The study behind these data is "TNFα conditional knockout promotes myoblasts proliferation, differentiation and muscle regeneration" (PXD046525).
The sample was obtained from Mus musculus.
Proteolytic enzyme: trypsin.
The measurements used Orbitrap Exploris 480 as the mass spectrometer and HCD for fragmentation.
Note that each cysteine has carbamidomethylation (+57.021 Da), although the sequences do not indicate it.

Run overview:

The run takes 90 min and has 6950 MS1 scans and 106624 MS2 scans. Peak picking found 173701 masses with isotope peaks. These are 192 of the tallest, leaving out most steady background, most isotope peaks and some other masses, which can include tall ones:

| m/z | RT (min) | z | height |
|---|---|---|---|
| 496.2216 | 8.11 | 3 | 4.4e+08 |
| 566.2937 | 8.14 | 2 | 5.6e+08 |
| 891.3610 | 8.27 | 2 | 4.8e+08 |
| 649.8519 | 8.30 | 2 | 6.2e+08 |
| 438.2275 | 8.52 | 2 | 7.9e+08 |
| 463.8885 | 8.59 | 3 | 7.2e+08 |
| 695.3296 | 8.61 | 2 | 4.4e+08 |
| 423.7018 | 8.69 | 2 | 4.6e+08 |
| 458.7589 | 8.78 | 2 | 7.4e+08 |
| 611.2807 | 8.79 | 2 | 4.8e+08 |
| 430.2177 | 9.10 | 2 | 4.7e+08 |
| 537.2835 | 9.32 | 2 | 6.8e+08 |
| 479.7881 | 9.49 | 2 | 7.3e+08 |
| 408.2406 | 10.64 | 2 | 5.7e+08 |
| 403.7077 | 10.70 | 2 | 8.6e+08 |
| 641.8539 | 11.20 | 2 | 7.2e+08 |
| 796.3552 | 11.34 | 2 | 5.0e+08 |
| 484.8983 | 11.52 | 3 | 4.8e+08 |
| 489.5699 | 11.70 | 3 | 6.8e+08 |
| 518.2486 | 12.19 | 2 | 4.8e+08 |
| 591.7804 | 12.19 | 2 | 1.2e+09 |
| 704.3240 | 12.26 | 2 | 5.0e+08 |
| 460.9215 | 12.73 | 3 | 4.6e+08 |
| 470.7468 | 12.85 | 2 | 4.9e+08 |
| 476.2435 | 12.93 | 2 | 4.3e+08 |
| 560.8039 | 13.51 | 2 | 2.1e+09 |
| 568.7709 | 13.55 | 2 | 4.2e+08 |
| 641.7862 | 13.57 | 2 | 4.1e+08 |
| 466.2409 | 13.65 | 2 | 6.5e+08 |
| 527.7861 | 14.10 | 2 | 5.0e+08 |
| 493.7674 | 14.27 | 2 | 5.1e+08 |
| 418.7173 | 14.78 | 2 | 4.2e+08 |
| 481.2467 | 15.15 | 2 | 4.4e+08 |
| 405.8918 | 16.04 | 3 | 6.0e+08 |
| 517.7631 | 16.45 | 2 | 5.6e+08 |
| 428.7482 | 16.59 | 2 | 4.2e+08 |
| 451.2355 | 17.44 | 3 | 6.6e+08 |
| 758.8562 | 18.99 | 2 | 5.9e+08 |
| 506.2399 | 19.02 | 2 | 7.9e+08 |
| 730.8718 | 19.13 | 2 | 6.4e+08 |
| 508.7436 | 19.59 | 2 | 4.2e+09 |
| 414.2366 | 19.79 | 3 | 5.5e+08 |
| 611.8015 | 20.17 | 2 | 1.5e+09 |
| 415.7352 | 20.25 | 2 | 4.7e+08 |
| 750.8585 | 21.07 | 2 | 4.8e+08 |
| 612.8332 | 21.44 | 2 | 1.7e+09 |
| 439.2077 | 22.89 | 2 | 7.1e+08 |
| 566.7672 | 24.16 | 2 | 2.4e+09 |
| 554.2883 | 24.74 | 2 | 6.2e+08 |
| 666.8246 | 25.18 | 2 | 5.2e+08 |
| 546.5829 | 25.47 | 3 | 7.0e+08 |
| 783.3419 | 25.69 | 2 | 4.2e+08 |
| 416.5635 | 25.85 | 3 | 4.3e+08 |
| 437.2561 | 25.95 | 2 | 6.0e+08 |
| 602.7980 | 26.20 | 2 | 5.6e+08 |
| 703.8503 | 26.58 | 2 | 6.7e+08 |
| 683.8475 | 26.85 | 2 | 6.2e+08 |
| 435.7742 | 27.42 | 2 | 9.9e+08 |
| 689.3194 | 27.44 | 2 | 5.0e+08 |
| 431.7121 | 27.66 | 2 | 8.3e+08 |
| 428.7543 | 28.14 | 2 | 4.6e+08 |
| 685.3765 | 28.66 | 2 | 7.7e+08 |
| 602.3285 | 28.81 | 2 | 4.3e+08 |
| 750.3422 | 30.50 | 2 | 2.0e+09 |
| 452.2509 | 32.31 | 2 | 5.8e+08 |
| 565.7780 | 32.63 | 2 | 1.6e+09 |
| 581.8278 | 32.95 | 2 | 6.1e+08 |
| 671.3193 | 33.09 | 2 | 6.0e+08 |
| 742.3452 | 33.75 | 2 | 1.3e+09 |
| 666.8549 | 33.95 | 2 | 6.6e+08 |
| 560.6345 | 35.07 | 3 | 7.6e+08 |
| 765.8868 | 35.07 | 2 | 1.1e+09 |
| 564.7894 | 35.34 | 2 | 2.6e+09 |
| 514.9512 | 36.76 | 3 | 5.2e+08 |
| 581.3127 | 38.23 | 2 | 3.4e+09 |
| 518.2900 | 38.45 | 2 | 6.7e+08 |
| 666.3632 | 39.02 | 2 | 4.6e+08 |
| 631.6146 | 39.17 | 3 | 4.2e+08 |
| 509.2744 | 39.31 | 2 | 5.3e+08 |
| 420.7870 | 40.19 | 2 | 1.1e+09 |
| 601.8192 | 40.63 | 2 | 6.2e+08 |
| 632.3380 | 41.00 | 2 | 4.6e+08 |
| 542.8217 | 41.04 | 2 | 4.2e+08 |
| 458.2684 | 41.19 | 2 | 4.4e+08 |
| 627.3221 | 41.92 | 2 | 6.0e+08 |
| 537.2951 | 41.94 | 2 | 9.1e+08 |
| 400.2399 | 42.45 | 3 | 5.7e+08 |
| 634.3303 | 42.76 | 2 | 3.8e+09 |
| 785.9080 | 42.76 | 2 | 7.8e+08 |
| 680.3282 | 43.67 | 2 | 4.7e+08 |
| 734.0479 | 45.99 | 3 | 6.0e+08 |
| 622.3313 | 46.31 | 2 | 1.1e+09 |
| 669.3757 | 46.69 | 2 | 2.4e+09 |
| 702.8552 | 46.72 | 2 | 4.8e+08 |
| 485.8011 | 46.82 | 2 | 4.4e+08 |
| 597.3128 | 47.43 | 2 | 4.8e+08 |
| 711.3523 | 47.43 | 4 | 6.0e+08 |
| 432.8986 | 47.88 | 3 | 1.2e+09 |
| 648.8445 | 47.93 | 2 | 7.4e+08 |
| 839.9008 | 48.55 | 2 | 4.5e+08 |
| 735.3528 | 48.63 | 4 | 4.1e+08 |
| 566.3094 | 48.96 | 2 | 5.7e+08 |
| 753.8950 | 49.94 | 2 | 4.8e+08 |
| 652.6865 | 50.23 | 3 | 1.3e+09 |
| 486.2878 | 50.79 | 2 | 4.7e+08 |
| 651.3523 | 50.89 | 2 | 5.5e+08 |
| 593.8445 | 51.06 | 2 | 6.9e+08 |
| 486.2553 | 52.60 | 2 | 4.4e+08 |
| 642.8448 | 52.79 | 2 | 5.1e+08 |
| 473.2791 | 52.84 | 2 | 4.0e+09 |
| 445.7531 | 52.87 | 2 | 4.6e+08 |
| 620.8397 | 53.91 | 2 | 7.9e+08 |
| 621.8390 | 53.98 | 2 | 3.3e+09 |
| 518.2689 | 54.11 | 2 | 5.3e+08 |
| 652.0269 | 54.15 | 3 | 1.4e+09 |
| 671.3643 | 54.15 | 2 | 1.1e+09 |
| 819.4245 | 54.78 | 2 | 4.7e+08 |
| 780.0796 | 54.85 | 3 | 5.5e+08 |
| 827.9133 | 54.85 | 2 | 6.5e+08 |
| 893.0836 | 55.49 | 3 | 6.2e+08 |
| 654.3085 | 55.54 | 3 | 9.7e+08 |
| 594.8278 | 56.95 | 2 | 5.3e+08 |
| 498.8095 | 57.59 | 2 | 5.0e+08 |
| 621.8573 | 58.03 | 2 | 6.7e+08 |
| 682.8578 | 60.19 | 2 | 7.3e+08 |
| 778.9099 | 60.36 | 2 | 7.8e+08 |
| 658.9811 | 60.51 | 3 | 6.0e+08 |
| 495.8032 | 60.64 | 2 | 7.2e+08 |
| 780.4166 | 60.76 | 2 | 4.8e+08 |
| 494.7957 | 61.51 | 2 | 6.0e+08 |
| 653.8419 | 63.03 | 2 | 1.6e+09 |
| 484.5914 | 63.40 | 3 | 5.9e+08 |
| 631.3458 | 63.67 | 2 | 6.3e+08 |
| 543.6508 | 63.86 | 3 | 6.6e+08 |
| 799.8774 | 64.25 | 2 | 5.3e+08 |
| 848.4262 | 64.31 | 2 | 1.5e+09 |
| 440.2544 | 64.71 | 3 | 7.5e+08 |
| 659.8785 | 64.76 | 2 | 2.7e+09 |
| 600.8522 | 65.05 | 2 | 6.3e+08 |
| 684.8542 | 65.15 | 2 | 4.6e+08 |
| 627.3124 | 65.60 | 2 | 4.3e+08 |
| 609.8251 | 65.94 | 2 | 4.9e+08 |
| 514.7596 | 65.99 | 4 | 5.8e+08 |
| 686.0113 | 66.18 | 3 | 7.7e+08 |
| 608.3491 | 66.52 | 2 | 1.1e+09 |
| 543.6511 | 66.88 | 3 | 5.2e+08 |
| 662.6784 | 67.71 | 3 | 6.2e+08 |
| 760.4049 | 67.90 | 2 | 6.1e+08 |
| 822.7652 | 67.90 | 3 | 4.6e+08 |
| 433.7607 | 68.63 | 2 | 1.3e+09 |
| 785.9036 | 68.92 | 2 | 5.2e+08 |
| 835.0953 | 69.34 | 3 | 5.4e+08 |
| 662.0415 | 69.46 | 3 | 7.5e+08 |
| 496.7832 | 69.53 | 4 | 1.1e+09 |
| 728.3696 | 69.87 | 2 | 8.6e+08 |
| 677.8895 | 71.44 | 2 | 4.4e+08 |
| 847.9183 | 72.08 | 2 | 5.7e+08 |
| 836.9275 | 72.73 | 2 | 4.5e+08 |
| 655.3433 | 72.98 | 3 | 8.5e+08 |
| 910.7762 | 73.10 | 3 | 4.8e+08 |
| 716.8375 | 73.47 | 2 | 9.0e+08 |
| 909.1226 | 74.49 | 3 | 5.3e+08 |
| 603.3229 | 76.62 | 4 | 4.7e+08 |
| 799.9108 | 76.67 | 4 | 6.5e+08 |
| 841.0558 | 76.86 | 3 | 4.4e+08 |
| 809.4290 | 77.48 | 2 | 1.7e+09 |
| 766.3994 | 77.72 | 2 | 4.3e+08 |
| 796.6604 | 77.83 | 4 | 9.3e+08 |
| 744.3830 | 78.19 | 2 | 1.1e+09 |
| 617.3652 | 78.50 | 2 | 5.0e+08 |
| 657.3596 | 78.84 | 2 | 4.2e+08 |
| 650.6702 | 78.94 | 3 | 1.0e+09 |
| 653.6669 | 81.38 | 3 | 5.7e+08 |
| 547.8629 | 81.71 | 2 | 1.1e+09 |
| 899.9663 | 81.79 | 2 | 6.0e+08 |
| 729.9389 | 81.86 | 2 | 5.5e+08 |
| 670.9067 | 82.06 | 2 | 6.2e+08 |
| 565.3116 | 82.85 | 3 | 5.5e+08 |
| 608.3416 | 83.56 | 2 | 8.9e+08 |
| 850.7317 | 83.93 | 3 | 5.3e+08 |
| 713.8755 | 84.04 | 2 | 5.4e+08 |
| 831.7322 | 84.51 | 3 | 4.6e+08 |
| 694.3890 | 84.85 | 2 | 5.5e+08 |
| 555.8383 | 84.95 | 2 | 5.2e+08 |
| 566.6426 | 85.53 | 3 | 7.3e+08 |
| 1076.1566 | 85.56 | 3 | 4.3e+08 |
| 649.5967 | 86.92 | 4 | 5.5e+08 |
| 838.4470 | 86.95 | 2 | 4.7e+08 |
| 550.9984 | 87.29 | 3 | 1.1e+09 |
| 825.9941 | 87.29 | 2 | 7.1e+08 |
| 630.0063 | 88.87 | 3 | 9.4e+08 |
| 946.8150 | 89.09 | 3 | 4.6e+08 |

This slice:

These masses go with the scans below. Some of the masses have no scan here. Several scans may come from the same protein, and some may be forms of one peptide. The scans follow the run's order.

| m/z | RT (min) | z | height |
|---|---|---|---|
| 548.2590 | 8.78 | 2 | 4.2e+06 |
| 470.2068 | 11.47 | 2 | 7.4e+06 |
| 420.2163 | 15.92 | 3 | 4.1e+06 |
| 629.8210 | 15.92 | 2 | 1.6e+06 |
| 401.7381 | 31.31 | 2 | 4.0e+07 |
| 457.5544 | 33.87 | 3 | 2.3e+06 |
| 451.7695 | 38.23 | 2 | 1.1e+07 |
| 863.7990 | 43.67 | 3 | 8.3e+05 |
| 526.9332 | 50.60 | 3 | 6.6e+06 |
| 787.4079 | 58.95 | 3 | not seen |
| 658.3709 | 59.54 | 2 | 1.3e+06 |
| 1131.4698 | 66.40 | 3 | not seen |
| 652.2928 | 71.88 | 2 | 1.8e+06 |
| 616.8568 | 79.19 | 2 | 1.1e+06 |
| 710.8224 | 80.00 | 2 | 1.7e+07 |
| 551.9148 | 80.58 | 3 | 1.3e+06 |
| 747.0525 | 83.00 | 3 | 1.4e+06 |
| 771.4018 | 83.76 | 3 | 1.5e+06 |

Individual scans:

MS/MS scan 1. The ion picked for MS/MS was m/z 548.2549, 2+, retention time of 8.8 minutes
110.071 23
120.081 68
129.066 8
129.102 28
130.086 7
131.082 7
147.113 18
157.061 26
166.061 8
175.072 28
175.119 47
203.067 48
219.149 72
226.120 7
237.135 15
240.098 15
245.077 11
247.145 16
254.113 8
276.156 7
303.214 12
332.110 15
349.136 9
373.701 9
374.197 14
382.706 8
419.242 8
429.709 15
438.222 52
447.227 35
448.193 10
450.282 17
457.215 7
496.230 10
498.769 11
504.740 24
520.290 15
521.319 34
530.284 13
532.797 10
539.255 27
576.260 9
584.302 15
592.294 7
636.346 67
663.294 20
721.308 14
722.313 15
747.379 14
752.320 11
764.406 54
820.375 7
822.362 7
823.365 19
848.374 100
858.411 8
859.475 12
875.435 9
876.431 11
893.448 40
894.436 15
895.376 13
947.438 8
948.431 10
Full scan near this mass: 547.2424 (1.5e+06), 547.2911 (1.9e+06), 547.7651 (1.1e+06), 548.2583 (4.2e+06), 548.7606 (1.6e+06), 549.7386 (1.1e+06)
Assigned peaks: immonium F = 120.081 | a2 = 175.072 | y1 = 175.119 | b2 = 203.067 | internal-DE = 245.077 | y2 = 303.214 | b3 = 332.110 | y6-H2O 2+ = 373.701 | y6 2+ = 382.706 | y7-H2O 2+ = 438.222 | y7 2+ = 447.227 | y3 = 450.282 | y8-NH3 2+ = 496.230 | y8 2+ = 504.740 | y4 = 521.319 | prec-H2O 2+ = 539.255 | y5 = 636.346 | y6-NH3 = 747.379 | y6 = 764.406 | y7-H2O = 875.435 | y7 = 893.448
Assignment: SDEQDAFKR
Est. probability: 90%
Also possible: -

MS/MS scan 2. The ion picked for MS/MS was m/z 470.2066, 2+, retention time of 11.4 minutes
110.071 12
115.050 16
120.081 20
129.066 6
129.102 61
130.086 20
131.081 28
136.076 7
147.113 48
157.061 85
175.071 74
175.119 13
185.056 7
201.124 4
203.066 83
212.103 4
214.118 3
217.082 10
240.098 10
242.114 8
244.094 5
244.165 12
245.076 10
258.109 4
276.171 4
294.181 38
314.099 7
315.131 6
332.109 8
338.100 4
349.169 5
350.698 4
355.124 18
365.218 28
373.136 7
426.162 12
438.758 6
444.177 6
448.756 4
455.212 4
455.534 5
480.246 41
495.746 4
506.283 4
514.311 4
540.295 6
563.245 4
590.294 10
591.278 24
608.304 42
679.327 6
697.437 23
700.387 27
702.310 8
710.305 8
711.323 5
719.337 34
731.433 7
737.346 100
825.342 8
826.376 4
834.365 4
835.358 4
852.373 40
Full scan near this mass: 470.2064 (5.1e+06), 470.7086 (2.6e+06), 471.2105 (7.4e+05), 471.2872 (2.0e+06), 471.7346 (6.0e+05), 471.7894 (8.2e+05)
Compared with scan 1, this peptide measures about 156.10 Da lighter. The peaks in common include scan 1's b2 and b3. Shifted by that mass: that scan's y2 to 147.113 (y1 here), y3 to 294.181 (y2 here), y4 to 365.218 (y3 here), y5 to 480.246 (y4 here), y6 to 608.304 (y5 here).
Assigned peaks: immonium F = 120.081 | y1-H2O = 129.102 | y1-NH3 = 130.086 | y1 = 147.113 | a2 = 175.071 | b2-H2O = 185.056 | b2 = 203.066 | internal-DE-CO = 217.082 | internal-EQ-H2O = 240.098 | internal-QD = 244.094 | internal-DE = 245.076 | internal-EQ = 258.109 | y2-H2O = 276.171 | y2 = 294.181 | b3-H2O = 314.099 | internal-QDA = 315.131 | b3 = 332.109 | internal-DEQ-H2O = 355.124 | y3 = 365.218 | internal-DEQ = 373.136 | y4 = 480.246 | y5-H2O = 590.294 | y5-NH3 = 591.278 | y5 = 608.304 | y6-H2O = 719.337 | y6 = 737.346 | y7-H2O = 834.365 | y7 = 852.373
Assignment: SDEQDAFK
Est. probability: 99%
Also possible: -

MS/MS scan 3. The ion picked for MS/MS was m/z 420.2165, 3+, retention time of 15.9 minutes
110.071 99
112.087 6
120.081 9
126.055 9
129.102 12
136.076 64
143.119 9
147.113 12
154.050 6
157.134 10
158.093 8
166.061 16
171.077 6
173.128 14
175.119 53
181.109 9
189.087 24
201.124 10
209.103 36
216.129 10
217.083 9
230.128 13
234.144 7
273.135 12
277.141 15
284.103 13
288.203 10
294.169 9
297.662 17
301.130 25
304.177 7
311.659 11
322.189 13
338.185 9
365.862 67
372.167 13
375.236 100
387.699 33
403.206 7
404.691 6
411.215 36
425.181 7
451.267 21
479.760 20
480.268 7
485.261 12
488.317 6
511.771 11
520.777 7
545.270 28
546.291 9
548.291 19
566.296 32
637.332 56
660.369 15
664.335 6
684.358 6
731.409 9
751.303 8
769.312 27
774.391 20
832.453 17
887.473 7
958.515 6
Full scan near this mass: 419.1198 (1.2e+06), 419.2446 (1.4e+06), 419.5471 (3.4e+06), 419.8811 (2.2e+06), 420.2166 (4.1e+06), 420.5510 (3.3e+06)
Assigned peaks: immonium H = 110.071 | immonium R-NH3 = 112.087 | immonium Y = 136.076 | y1-NH3 = 158.093 | y1 = 175.119 | internal-HA-CO = 181.109 | internal-HA = 209.103 | a2 = 273.135 | b2 = 301.130 | b5 2+ = 311.659 | internal-HAI = 322.189 | y2 = 338.185 | y9 3+ = 365.862 | b3 = 372.167 | y6 2+ = 387.699 | b7 2+ = 404.691 | y3 = 451.267 | y8 2+ = 479.760 | y9 2+ = 548.291 | y4 = 566.296 | y5 = 637.332 | y6 = 774.391 | y7 = 887.473 | y8 = 958.515
Assignment: YHAIHADIYR
Est. probability: 99%
Also possible: -

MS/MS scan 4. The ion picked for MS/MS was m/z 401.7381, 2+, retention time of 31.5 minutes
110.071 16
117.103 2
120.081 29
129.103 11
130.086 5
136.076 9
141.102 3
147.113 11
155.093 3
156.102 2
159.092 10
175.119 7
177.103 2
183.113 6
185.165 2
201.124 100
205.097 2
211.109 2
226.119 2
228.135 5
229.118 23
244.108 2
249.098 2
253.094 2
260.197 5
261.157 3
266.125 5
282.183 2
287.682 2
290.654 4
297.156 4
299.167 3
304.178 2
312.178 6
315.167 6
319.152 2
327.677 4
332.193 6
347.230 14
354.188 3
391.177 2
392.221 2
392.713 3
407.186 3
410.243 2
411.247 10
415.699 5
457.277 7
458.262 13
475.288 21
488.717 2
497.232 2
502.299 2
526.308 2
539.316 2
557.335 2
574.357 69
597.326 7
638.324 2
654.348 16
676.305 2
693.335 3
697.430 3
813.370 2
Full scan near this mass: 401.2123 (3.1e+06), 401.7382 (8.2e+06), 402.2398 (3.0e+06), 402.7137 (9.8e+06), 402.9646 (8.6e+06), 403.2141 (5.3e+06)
Assigned peaks: y1-H2O = 129.103 | y1-NH3 = 130.086 | y1 = 147.113 | a2 = 201.124 | b2-H2O = 211.109 | internal-VQ = 228.135 | b2 = 229.118 | y2 = 260.197 | y5 2+ = 287.682 | internal-VQS-H2O = 297.156 | internal-VQS = 315.167 | y3 = 347.230 | y4-H2O = 457.277 | y4-NH3 = 458.262 | y4 = 475.288 | y5-NH3 = 557.335 | y5 = 574.357
Assignment: DLVQSLK
Est. probability: 95%
Also possible: -

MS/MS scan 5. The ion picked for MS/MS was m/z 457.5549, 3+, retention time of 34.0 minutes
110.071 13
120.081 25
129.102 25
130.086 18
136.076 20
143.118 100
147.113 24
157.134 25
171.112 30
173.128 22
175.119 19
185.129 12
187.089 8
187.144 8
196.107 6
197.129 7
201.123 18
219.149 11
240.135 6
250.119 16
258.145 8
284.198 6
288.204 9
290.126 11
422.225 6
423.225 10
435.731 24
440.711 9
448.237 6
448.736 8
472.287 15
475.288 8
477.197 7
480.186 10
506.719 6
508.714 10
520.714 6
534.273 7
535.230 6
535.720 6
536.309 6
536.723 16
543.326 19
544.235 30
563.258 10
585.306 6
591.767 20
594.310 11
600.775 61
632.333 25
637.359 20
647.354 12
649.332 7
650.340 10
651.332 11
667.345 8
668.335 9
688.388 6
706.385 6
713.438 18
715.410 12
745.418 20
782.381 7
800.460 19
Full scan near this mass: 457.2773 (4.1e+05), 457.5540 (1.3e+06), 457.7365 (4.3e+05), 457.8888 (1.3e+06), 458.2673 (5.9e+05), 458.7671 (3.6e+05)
Assigned peaks: nothing assigned
Assignment: none found

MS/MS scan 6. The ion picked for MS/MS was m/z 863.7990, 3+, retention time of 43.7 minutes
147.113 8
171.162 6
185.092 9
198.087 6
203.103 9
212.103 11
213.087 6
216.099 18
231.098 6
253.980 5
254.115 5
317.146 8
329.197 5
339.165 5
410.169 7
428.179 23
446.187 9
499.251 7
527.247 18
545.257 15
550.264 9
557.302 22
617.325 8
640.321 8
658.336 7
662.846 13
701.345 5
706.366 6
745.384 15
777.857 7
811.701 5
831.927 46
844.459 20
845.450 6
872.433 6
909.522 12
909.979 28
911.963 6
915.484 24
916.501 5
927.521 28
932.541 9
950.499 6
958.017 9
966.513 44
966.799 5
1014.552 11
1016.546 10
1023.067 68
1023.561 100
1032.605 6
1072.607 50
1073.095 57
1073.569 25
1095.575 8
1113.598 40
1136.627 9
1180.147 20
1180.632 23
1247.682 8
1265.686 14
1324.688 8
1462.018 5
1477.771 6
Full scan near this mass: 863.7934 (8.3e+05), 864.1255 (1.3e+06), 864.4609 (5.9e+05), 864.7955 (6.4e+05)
Assigned peaks: y1 = 147.113 | internal-PS = 185.092 | internal-SQ-H2O = 198.087 | a2 = 203.103 | internal-PN = 212.103 | b2-H2O = 213.087 | internal-SQ = 216.099 | b2 = 231.098 | internal-TSQ = 317.146 | internal-PGPS = 339.165 | b4-H2O = 428.179 | b4 = 446.187 | b5-H2O = 527.247 | b5 = 545.257 | internal-PGPSPN = 550.264 | y10 2+ = 557.302 | y5 = 617.325 | b6-H2O = 640.321 | b6 = 658.336 | y12 2+ = 662.846 | y13 2+ = 706.366 | y6 = 745.384 | y16 2+ = 831.927 | y7 = 844.459 | b8-H2O = 909.522 | y17 2+ = 909.979 | y8 = 915.484 | b8 = 927.521 | y18-NH3 2+ = 958.017 | y18 2+ = 966.513 | y19-NH3 2+ = 1014.552 | y9 = 1016.546 | y19 2+ = 1023.067 | y19 2+ isotope = 1023.561 | y20 2+ = 1072.607 | y10-H2O = 1095.575 | y10 = 1113.598 | y21 2+ = 1136.627 | y22 2+ = 1180.147 | b12-H2O = 1247.682 | b12 = 1265.686 | y12 = 1324.688
Assignment: ETSQVILRPGPSPNPTAVQNENLK
Est. probability: 90%
Also possible: -

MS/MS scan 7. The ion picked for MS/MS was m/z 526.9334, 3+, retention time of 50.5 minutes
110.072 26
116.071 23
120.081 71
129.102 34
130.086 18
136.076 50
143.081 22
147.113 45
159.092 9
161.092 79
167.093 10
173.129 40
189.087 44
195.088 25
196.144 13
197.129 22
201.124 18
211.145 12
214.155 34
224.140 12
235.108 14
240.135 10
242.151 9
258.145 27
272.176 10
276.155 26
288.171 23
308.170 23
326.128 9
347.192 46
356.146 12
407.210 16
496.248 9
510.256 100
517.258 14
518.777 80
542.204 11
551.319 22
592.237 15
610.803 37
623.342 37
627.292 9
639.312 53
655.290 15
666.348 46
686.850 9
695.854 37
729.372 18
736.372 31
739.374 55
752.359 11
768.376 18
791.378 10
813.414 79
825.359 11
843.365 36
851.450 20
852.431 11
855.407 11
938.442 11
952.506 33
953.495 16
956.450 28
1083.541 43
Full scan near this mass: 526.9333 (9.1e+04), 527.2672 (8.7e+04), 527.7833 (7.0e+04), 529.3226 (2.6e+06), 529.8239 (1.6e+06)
Assigned peaks: immonium H = 110.072 | y1-H2O = 129.102 | y1-NH3 = 130.086 | immonium Y = 136.076 | y1 = 147.113 | a2 = 161.092 | internal-GH-CO = 167.093 | internal-SI-CO = 173.129 | b2 = 189.087 | internal-GH = 195.088 | internal-SI = 201.124 | internal-YA = 235.108 | y2-H2O = 258.145 | y2 = 276.155 | internal-IGH = 308.170 | internal-GHM = 326.128 | y3 = 347.192 | b5 = 496.248 | y4 = 510.256 | y10 2+ = 610.803 | y5 = 623.342 | b6 = 627.292 | y11 2+ = 639.312 | y12-H2O 2+ = 686.850 | y12 2+ = 695.854 | y13 2+ = 739.374 | b8-H2O = 825.359 | b8 = 843.365 | y7 = 851.450 | b9-H2O = 938.442 | y8 = 952.506 | b9 = 956.450 | y9 = 1083.541
Assignment: TSIGHMTDLIYAEK
Est. probability: 99%
Also possible: -

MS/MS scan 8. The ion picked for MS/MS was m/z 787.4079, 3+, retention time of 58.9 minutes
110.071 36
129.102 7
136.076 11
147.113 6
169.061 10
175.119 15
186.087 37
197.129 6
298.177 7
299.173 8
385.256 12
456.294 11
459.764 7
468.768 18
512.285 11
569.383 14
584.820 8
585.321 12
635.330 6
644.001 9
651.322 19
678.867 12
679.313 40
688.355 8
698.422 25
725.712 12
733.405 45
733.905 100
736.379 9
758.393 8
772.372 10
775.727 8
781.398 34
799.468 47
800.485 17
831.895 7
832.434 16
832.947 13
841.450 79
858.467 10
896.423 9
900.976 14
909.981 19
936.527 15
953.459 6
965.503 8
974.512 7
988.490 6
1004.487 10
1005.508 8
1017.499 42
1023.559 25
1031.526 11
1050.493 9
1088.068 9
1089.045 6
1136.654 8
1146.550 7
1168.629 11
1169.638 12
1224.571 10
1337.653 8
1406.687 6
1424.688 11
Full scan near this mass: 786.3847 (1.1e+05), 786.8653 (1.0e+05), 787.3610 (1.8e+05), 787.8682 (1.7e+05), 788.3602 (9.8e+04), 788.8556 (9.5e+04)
Assigned peaks: immonium H = 110.071 | immonium Y = 136.076 | b2-NH3 = 169.061 | y1 = 175.119 | b2 = 186.087 | b3 = 299.173 | y3 = 385.256 | y4 = 456.294 | y8-H2O 2+ = 459.764 | y8 2+ = 468.768 | y9 2+ = 512.285 | y5 = 569.383 | a6 = 651.322 | y12 2+ = 678.867 | b6 = 679.313 | y6 = 698.422 | y19 3+ = 725.712 | y13 2+ = 736.379 | b14-H2O 2+ = 772.372 | prec-H2O 3+ = 781.398 | y7 = 799.468 | b15 2+ = 831.895 | y15-NH3 2+ = 832.947 | y15 2+ = 841.450 | b16 2+ = 896.423 | y16-H2O 2+ = 900.976 | y16 2+ = 909.981 | y8 = 936.527 | y17-NH3 2+ = 965.503 | b18 2+ = 988.490 | b9 = 1004.487 | y9 = 1023.559 | y18 2+ = 1031.526 | y19 2+ = 1088.068 | y10 = 1136.654 | b11 = 1224.571 | b12 = 1337.653 | b13-H2O = 1406.687 | b13 = 1424.688
Assignment: GQLDQHPIDGYLSHTELAPLR
Est. probability: 99%
Also possible: -

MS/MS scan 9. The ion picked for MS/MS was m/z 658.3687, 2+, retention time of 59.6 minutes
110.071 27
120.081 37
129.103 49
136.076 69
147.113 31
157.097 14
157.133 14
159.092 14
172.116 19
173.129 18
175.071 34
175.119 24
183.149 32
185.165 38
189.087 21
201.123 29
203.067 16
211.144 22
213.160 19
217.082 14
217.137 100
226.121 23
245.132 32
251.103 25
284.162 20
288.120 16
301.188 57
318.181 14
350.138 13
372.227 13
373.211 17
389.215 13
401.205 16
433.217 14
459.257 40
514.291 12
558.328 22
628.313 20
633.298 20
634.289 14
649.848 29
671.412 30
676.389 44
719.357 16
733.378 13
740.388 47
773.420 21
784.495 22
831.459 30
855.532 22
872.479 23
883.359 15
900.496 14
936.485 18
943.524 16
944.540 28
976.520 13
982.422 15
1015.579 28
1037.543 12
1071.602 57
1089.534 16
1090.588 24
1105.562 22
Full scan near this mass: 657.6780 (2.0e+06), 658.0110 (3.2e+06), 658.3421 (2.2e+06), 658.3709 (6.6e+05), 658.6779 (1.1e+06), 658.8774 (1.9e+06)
Assigned peaks: y1-H2O = 129.103 | y1 = 147.113 | a2 = 217.137 | internal-APG = 226.121 | b2 = 245.132 | y3-NH3 = 284.162 | internal-SEA = 288.120 | y3 = 301.188 | y4 = 372.227 | internal-LSEA = 401.205 | y5 = 459.257 | y6 = 558.328 | y7 = 671.412 | y8 = 784.495 | y9 = 855.532 | y11 = 1071.602
Assignment: MLSEALLVSAPGK
Est. probability: 99%
Also possible: -
Probably mixed in: TSIAIDTIINQK, charge 2, m/z 658.88; its peaks: b2 = 189.087 | b4 = 373.211 | y3 = 389.215 | y7 = 831.459 | y8 = 944.540 | y9 = 1015.579

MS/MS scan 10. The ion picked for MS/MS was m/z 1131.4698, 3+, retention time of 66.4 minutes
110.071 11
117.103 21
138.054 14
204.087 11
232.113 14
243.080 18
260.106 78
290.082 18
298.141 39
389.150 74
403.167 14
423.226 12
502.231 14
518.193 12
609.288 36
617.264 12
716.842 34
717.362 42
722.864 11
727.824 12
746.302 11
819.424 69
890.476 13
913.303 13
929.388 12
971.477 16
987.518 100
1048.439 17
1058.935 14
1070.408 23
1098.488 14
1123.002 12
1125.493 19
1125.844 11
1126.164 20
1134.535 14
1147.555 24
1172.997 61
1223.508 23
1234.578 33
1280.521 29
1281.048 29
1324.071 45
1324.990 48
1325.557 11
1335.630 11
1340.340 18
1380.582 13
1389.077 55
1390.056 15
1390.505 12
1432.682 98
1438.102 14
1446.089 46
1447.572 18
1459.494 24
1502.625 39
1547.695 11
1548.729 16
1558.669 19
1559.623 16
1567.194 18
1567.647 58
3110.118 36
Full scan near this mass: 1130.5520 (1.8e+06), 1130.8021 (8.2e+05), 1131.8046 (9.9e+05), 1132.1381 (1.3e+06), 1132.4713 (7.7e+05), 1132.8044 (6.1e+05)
Assigned peaks: a2 = 232.113 | b2 = 260.106 | internal-CE = 290.082 | b3 = 389.150 | internal-CEL = 403.167 | y3 = 423.226 | b4 = 502.231 | internal-CELD = 518.193 | y5 = 609.288 | b5 = 617.264 | y13 2+ = 716.842 | b6 = 746.302 | y7 = 819.424 | y8 = 890.476 | y16 2+ = 929.388 | y9 = 987.518 | b9 = 1048.439 | y18 2+ = 1058.935 | y10 = 1147.555 | y20 2+ = 1172.997 | y21 2+ = 1223.508 | y11 = 1234.578 | y22 2+ = 1280.521 | y23 2+ = 1324.071 | y12 = 1335.630 | y13 = 1432.682 | y25 2+ = 1446.089 | y26 2+ = 1502.625
Assignment: VCELDESNTPMCVCQDPTSCPAPIGEFEK plus a sodium ion in place of a proton (+21.982 Da), site not determined
Est. probability: 90%
Also possible: -

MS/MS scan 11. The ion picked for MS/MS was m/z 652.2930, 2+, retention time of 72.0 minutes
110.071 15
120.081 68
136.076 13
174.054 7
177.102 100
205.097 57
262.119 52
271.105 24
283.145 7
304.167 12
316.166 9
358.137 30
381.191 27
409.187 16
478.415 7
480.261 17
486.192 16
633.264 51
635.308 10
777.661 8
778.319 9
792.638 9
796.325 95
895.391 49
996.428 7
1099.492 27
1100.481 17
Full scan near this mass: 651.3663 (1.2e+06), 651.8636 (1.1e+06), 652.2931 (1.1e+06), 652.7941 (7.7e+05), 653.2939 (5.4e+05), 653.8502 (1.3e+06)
Assigned peaks: immonium H = 110.071 | immonium F = 120.081 | immonium Y = 136.076 | a2 = 177.102 | b2 = 205.097 | b3 = 262.119 | y2 = 271.105 | internal-GFV = 304.167 | y3 = 358.137 | a4 = 381.191 | b4 = 409.187 | y4 = 486.192 | y5 = 633.264 | y6-H2O = 778.319 | y6 = 796.325 | y7 = 895.391 | y9 = 1099.492
Assignment: GFGFVYFQSHD
Est. probability: 99%
Also possible: -

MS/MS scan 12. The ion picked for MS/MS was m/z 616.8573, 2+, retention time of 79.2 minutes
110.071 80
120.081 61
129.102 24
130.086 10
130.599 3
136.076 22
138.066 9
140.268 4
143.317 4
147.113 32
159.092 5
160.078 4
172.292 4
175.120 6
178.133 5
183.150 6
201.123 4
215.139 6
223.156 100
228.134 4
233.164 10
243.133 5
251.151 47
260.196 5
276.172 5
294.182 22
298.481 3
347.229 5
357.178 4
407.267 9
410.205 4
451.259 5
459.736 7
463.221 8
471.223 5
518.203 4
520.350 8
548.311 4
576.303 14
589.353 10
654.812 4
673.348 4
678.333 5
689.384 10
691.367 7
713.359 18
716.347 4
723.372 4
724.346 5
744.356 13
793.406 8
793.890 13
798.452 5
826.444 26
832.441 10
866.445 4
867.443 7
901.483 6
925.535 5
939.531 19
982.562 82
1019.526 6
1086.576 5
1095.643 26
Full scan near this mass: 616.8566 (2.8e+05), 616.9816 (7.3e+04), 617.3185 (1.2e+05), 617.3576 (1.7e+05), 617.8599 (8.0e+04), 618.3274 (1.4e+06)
Assigned peaks: immonium H = 110.071 | immonium F = 120.081 | y1-H2O = 129.102 | y1-NH3 = 130.086 | immonium Y = 136.076 | y1 = 147.113 | internal-LE-CO = 215.139 | a2 = 223.156 | internal-LE = 243.133 | b2 = 251.151 | y2-H2O = 276.172 | y2 = 294.182 | b6 2+ = 357.178 | y3 = 407.267 | internal-GYLE = 463.221 | y4 = 520.350 | b6 = 713.359 | a7 = 798.452 | b7 = 826.444 | y7 = 925.535 | b8 = 939.531 | y8 = 982.562 | y9 = 1095.643
Assignment: HIGYLELLFK
Est. probability: 99%
Also possible: -

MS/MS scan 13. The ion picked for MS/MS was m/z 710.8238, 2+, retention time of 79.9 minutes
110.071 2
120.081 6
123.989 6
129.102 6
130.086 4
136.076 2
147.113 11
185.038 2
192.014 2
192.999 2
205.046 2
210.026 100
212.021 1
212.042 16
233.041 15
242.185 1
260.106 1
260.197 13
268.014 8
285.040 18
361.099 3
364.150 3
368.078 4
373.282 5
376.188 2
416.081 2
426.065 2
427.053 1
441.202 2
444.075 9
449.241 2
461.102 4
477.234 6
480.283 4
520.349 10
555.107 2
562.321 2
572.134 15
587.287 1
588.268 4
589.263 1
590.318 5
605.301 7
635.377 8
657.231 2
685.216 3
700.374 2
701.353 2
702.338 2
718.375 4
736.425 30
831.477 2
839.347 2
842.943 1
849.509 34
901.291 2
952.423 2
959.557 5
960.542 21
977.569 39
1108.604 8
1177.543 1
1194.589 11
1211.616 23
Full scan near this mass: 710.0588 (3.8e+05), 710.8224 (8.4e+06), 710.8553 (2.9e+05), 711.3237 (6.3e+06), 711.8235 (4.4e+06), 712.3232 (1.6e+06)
Assigned peaks: immonium F = 120.081 | y1-H2O = 129.102 | y1-NH3 = 130.086 | y1 = 147.113 | y2-H2O = 242.185 | y2 = 260.197 | y3 = 373.282 | y4 = 520.349
Assignment: QCM(+15.99)ASCFFLLK
Est. probability: 60%
Also possible: -

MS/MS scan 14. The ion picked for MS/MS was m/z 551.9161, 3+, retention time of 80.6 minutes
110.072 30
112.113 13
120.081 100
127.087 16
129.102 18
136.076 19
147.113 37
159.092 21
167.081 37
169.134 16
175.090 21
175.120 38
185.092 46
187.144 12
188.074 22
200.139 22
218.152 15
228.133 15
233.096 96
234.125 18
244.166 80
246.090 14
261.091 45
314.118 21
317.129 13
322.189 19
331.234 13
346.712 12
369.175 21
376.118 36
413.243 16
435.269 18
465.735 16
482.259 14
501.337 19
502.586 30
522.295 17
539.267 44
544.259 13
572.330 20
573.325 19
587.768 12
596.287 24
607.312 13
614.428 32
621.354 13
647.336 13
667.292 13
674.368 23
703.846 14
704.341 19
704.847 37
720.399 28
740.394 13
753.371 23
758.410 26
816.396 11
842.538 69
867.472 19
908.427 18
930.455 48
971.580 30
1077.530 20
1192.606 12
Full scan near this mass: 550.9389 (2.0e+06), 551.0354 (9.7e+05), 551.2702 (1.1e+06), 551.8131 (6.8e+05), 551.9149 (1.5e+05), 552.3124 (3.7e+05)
Assigned peaks: immonium H = 110.072 | immonium F = 120.081 | immonium W = 159.092 | y1 = 175.120 | a2 = 233.096 | b2 = 261.091 | b3-H2O = 314.118 | internal-AMN = 317.129 | y2 = 322.189 | y3 = 435.269 | y7 2+ = 465.735 | y8 2+ = 539.267 | y4 = 572.330 | y9-NH3 2+ = 587.768 | y9 2+ = 596.287 | y5 = 758.410 | y7 = 930.455 | y8 = 1077.530
Assignment: EMAMNFGDWHLFR
Est. probability: 99%
Also possible: -
Probably mixed in: MEDILAVLAK, charge 2, m/z 551.81; its peaks: y1 = 147.113 | y2 = 218.152 | y3 = 331.234 | b3 = 376.118 | y5 = 501.337 | y6 = 614.428 | y8 = 842.538 | y9 = 971.580

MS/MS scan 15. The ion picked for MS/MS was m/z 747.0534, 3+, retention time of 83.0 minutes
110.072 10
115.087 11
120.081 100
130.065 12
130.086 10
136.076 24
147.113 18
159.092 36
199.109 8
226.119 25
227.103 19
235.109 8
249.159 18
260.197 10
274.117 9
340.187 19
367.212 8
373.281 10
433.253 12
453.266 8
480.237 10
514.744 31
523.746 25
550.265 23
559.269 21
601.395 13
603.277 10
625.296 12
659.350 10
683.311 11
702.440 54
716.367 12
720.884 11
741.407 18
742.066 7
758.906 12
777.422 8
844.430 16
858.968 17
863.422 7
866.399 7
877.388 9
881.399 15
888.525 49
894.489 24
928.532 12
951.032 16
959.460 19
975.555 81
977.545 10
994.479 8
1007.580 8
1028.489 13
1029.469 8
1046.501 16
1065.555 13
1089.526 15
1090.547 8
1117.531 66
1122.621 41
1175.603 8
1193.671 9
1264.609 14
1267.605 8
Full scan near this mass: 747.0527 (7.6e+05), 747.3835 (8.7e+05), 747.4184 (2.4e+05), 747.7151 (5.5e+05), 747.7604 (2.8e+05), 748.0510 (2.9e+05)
Assigned peaks: immonium F = 120.081 | y1-NH3 = 130.086 | immonium Y = 136.076 | y1 = 147.113 | immonium W = 159.092 | internal-PE-CO = 199.109 | internal-PE = 227.103 | internal-FS = 235.109 | a2 = 249.159 | y2 = 260.197 | internal-SW = 274.117 | y3 = 373.281 | b3 = 433.253 | b8 2+ = 480.237 | b9-H2O 2+ = 514.744 | b9 2+ = 523.746 | b10-H2O 2+ = 550.265 | b10 2+ = 559.269 | y5 = 601.395 | b5 = 659.350 | y6 = 702.440 | b6 = 716.367 | b7 = 844.430 | b15 2+ = 877.388 | y7 = 888.525 | b8 = 959.460 | y8 = 975.555 | b9-H2O = 1028.489 | b9-NH3 = 1029.469 | b9 = 1046.501 | b10 = 1117.531 | y9 = 1122.621 | y10 = 1193.671 | b11 = 1264.609
Assignment: YIRPEGQDSAFSWTDLLIK
Est. probability: 99%
Also possible: -

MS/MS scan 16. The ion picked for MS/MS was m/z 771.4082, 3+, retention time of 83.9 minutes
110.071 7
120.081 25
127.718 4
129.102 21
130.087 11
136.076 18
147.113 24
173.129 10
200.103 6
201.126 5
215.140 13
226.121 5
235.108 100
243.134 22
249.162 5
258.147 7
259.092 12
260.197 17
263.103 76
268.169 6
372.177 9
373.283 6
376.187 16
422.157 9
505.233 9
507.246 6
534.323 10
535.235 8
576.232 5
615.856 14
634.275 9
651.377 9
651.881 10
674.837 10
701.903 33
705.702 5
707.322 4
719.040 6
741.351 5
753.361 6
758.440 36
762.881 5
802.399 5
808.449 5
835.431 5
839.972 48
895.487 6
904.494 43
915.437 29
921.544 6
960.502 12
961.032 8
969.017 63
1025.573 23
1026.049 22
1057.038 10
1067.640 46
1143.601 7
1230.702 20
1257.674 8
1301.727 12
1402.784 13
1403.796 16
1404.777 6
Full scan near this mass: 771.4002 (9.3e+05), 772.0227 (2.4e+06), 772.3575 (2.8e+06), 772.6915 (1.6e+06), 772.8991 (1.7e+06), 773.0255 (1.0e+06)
Assigned peaks: immonium F = 120.081 | y1-H2O = 129.102 | y1-NH3 = 130.087 | immonium Y = 136.076 | y1 = 147.113 | internal-IT = 215.140 | a2 = 235.108 | internal-IE = 243.134 | internal-EE = 259.092 | y2 = 260.197 | b2 = 263.103 | internal-IEE = 372.177 | y3 = 373.283 | b3 = 376.187 | internal-EEY = 422.157 | b4 = 505.233 | internal-EYIT = 507.246 | y9 2+ = 534.323 | y10 2+ = 615.856 | b5 = 634.275 | y11 2+ = 651.377 | y11 2+ isotope = 651.881 | y12 2+ = 701.903 | y13 2+ = 758.440 | y14 2+ = 839.972 | y15-H2O 2+ = 895.487 | y15 2+ = 904.494 | y16-NH3 2+ = 960.502 | y16 2+ = 969.017 | y9 = 1067.640 | y10 = 1230.702 | y11 = 1301.727 | y12 = 1402.784 | y12 isotope = 1403.796
Assignment: DFIEEYITAYPNRPMVLLK
Est. probability: 99%
Also possible: -

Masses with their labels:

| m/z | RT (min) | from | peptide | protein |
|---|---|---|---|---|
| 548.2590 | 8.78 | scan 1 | SDEQDAFKR | a variant or close relative of P4ha2 |
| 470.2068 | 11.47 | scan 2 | SDEQDAFK | a variant or close relative of P4ha2 |
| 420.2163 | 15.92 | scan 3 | YHAIHADIYR | Mars1 |
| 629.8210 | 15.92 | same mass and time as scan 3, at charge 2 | YHAIHADIYR | Mars1 |
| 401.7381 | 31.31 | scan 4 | DLVQSLK | P4ha2 (or a close relative) |
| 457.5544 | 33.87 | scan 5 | unknown | - |
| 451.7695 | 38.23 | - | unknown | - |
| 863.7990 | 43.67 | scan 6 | ETSQVILRPGPSPNPTAVQNENLK | Kidins220 |
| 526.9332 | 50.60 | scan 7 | TSIGHMTDLIYAEK | P4ha2 |
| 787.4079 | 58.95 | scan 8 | GQLDQHPIDGYLSHTELAPLR | Sparc |
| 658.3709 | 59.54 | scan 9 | MLSEALLVSAPGK | Mvk |
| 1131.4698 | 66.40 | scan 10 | VCELDESNTPMCVCQDPTSCPAPIGEFEK with a sodium ion in place of a proton (+21.982 Da) (unlocalised) | Sparc |
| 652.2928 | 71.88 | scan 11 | GFGFVYFQSHD | Hnrnpa0 |
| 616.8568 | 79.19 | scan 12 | HIGYLELLFK | Kidins220 |
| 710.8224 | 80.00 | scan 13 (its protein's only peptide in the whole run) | QCM(+15.99)ASCFFLLK (uncertain) | Ift56, if the peptide is right (rests on one peptide) |
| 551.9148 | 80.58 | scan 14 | EMAMNFGDWHLFR | Kidins220 |
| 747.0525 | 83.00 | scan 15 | YIRPEGQDSAFSWTDLLIK | Mars1 |
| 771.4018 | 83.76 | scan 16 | DFIEEYITAYPNRPMVLLK | Setdb1 |

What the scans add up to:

- Scans 1, 2, 4 and 7: 4 peptides of Prolyl 4-hydroxylase subunit alpha-2 (P4ha2, Q60716) or of its close relatives.
- Scans 3 and 15: 2 peptides of Methionine--tRNA ligase, cytoplasmic (Mars1, Q68FL6). These scans cover residues 338-347 and 625-643 of its 902 residues.
- Scans 6, 12 and 14: 3 peptides of Kinase D-interacting substrate of 220 kDa (Kidins220, E9Q9B7). These scans cover residues 567-576, 1281-1293 and 1730-1753 of its 1793 residues.
- Scans 8 and 10: 2 peptides of SPARC (Sparc, P07214). These scans cover residues 81-109 and 235-255 of its 302 residues.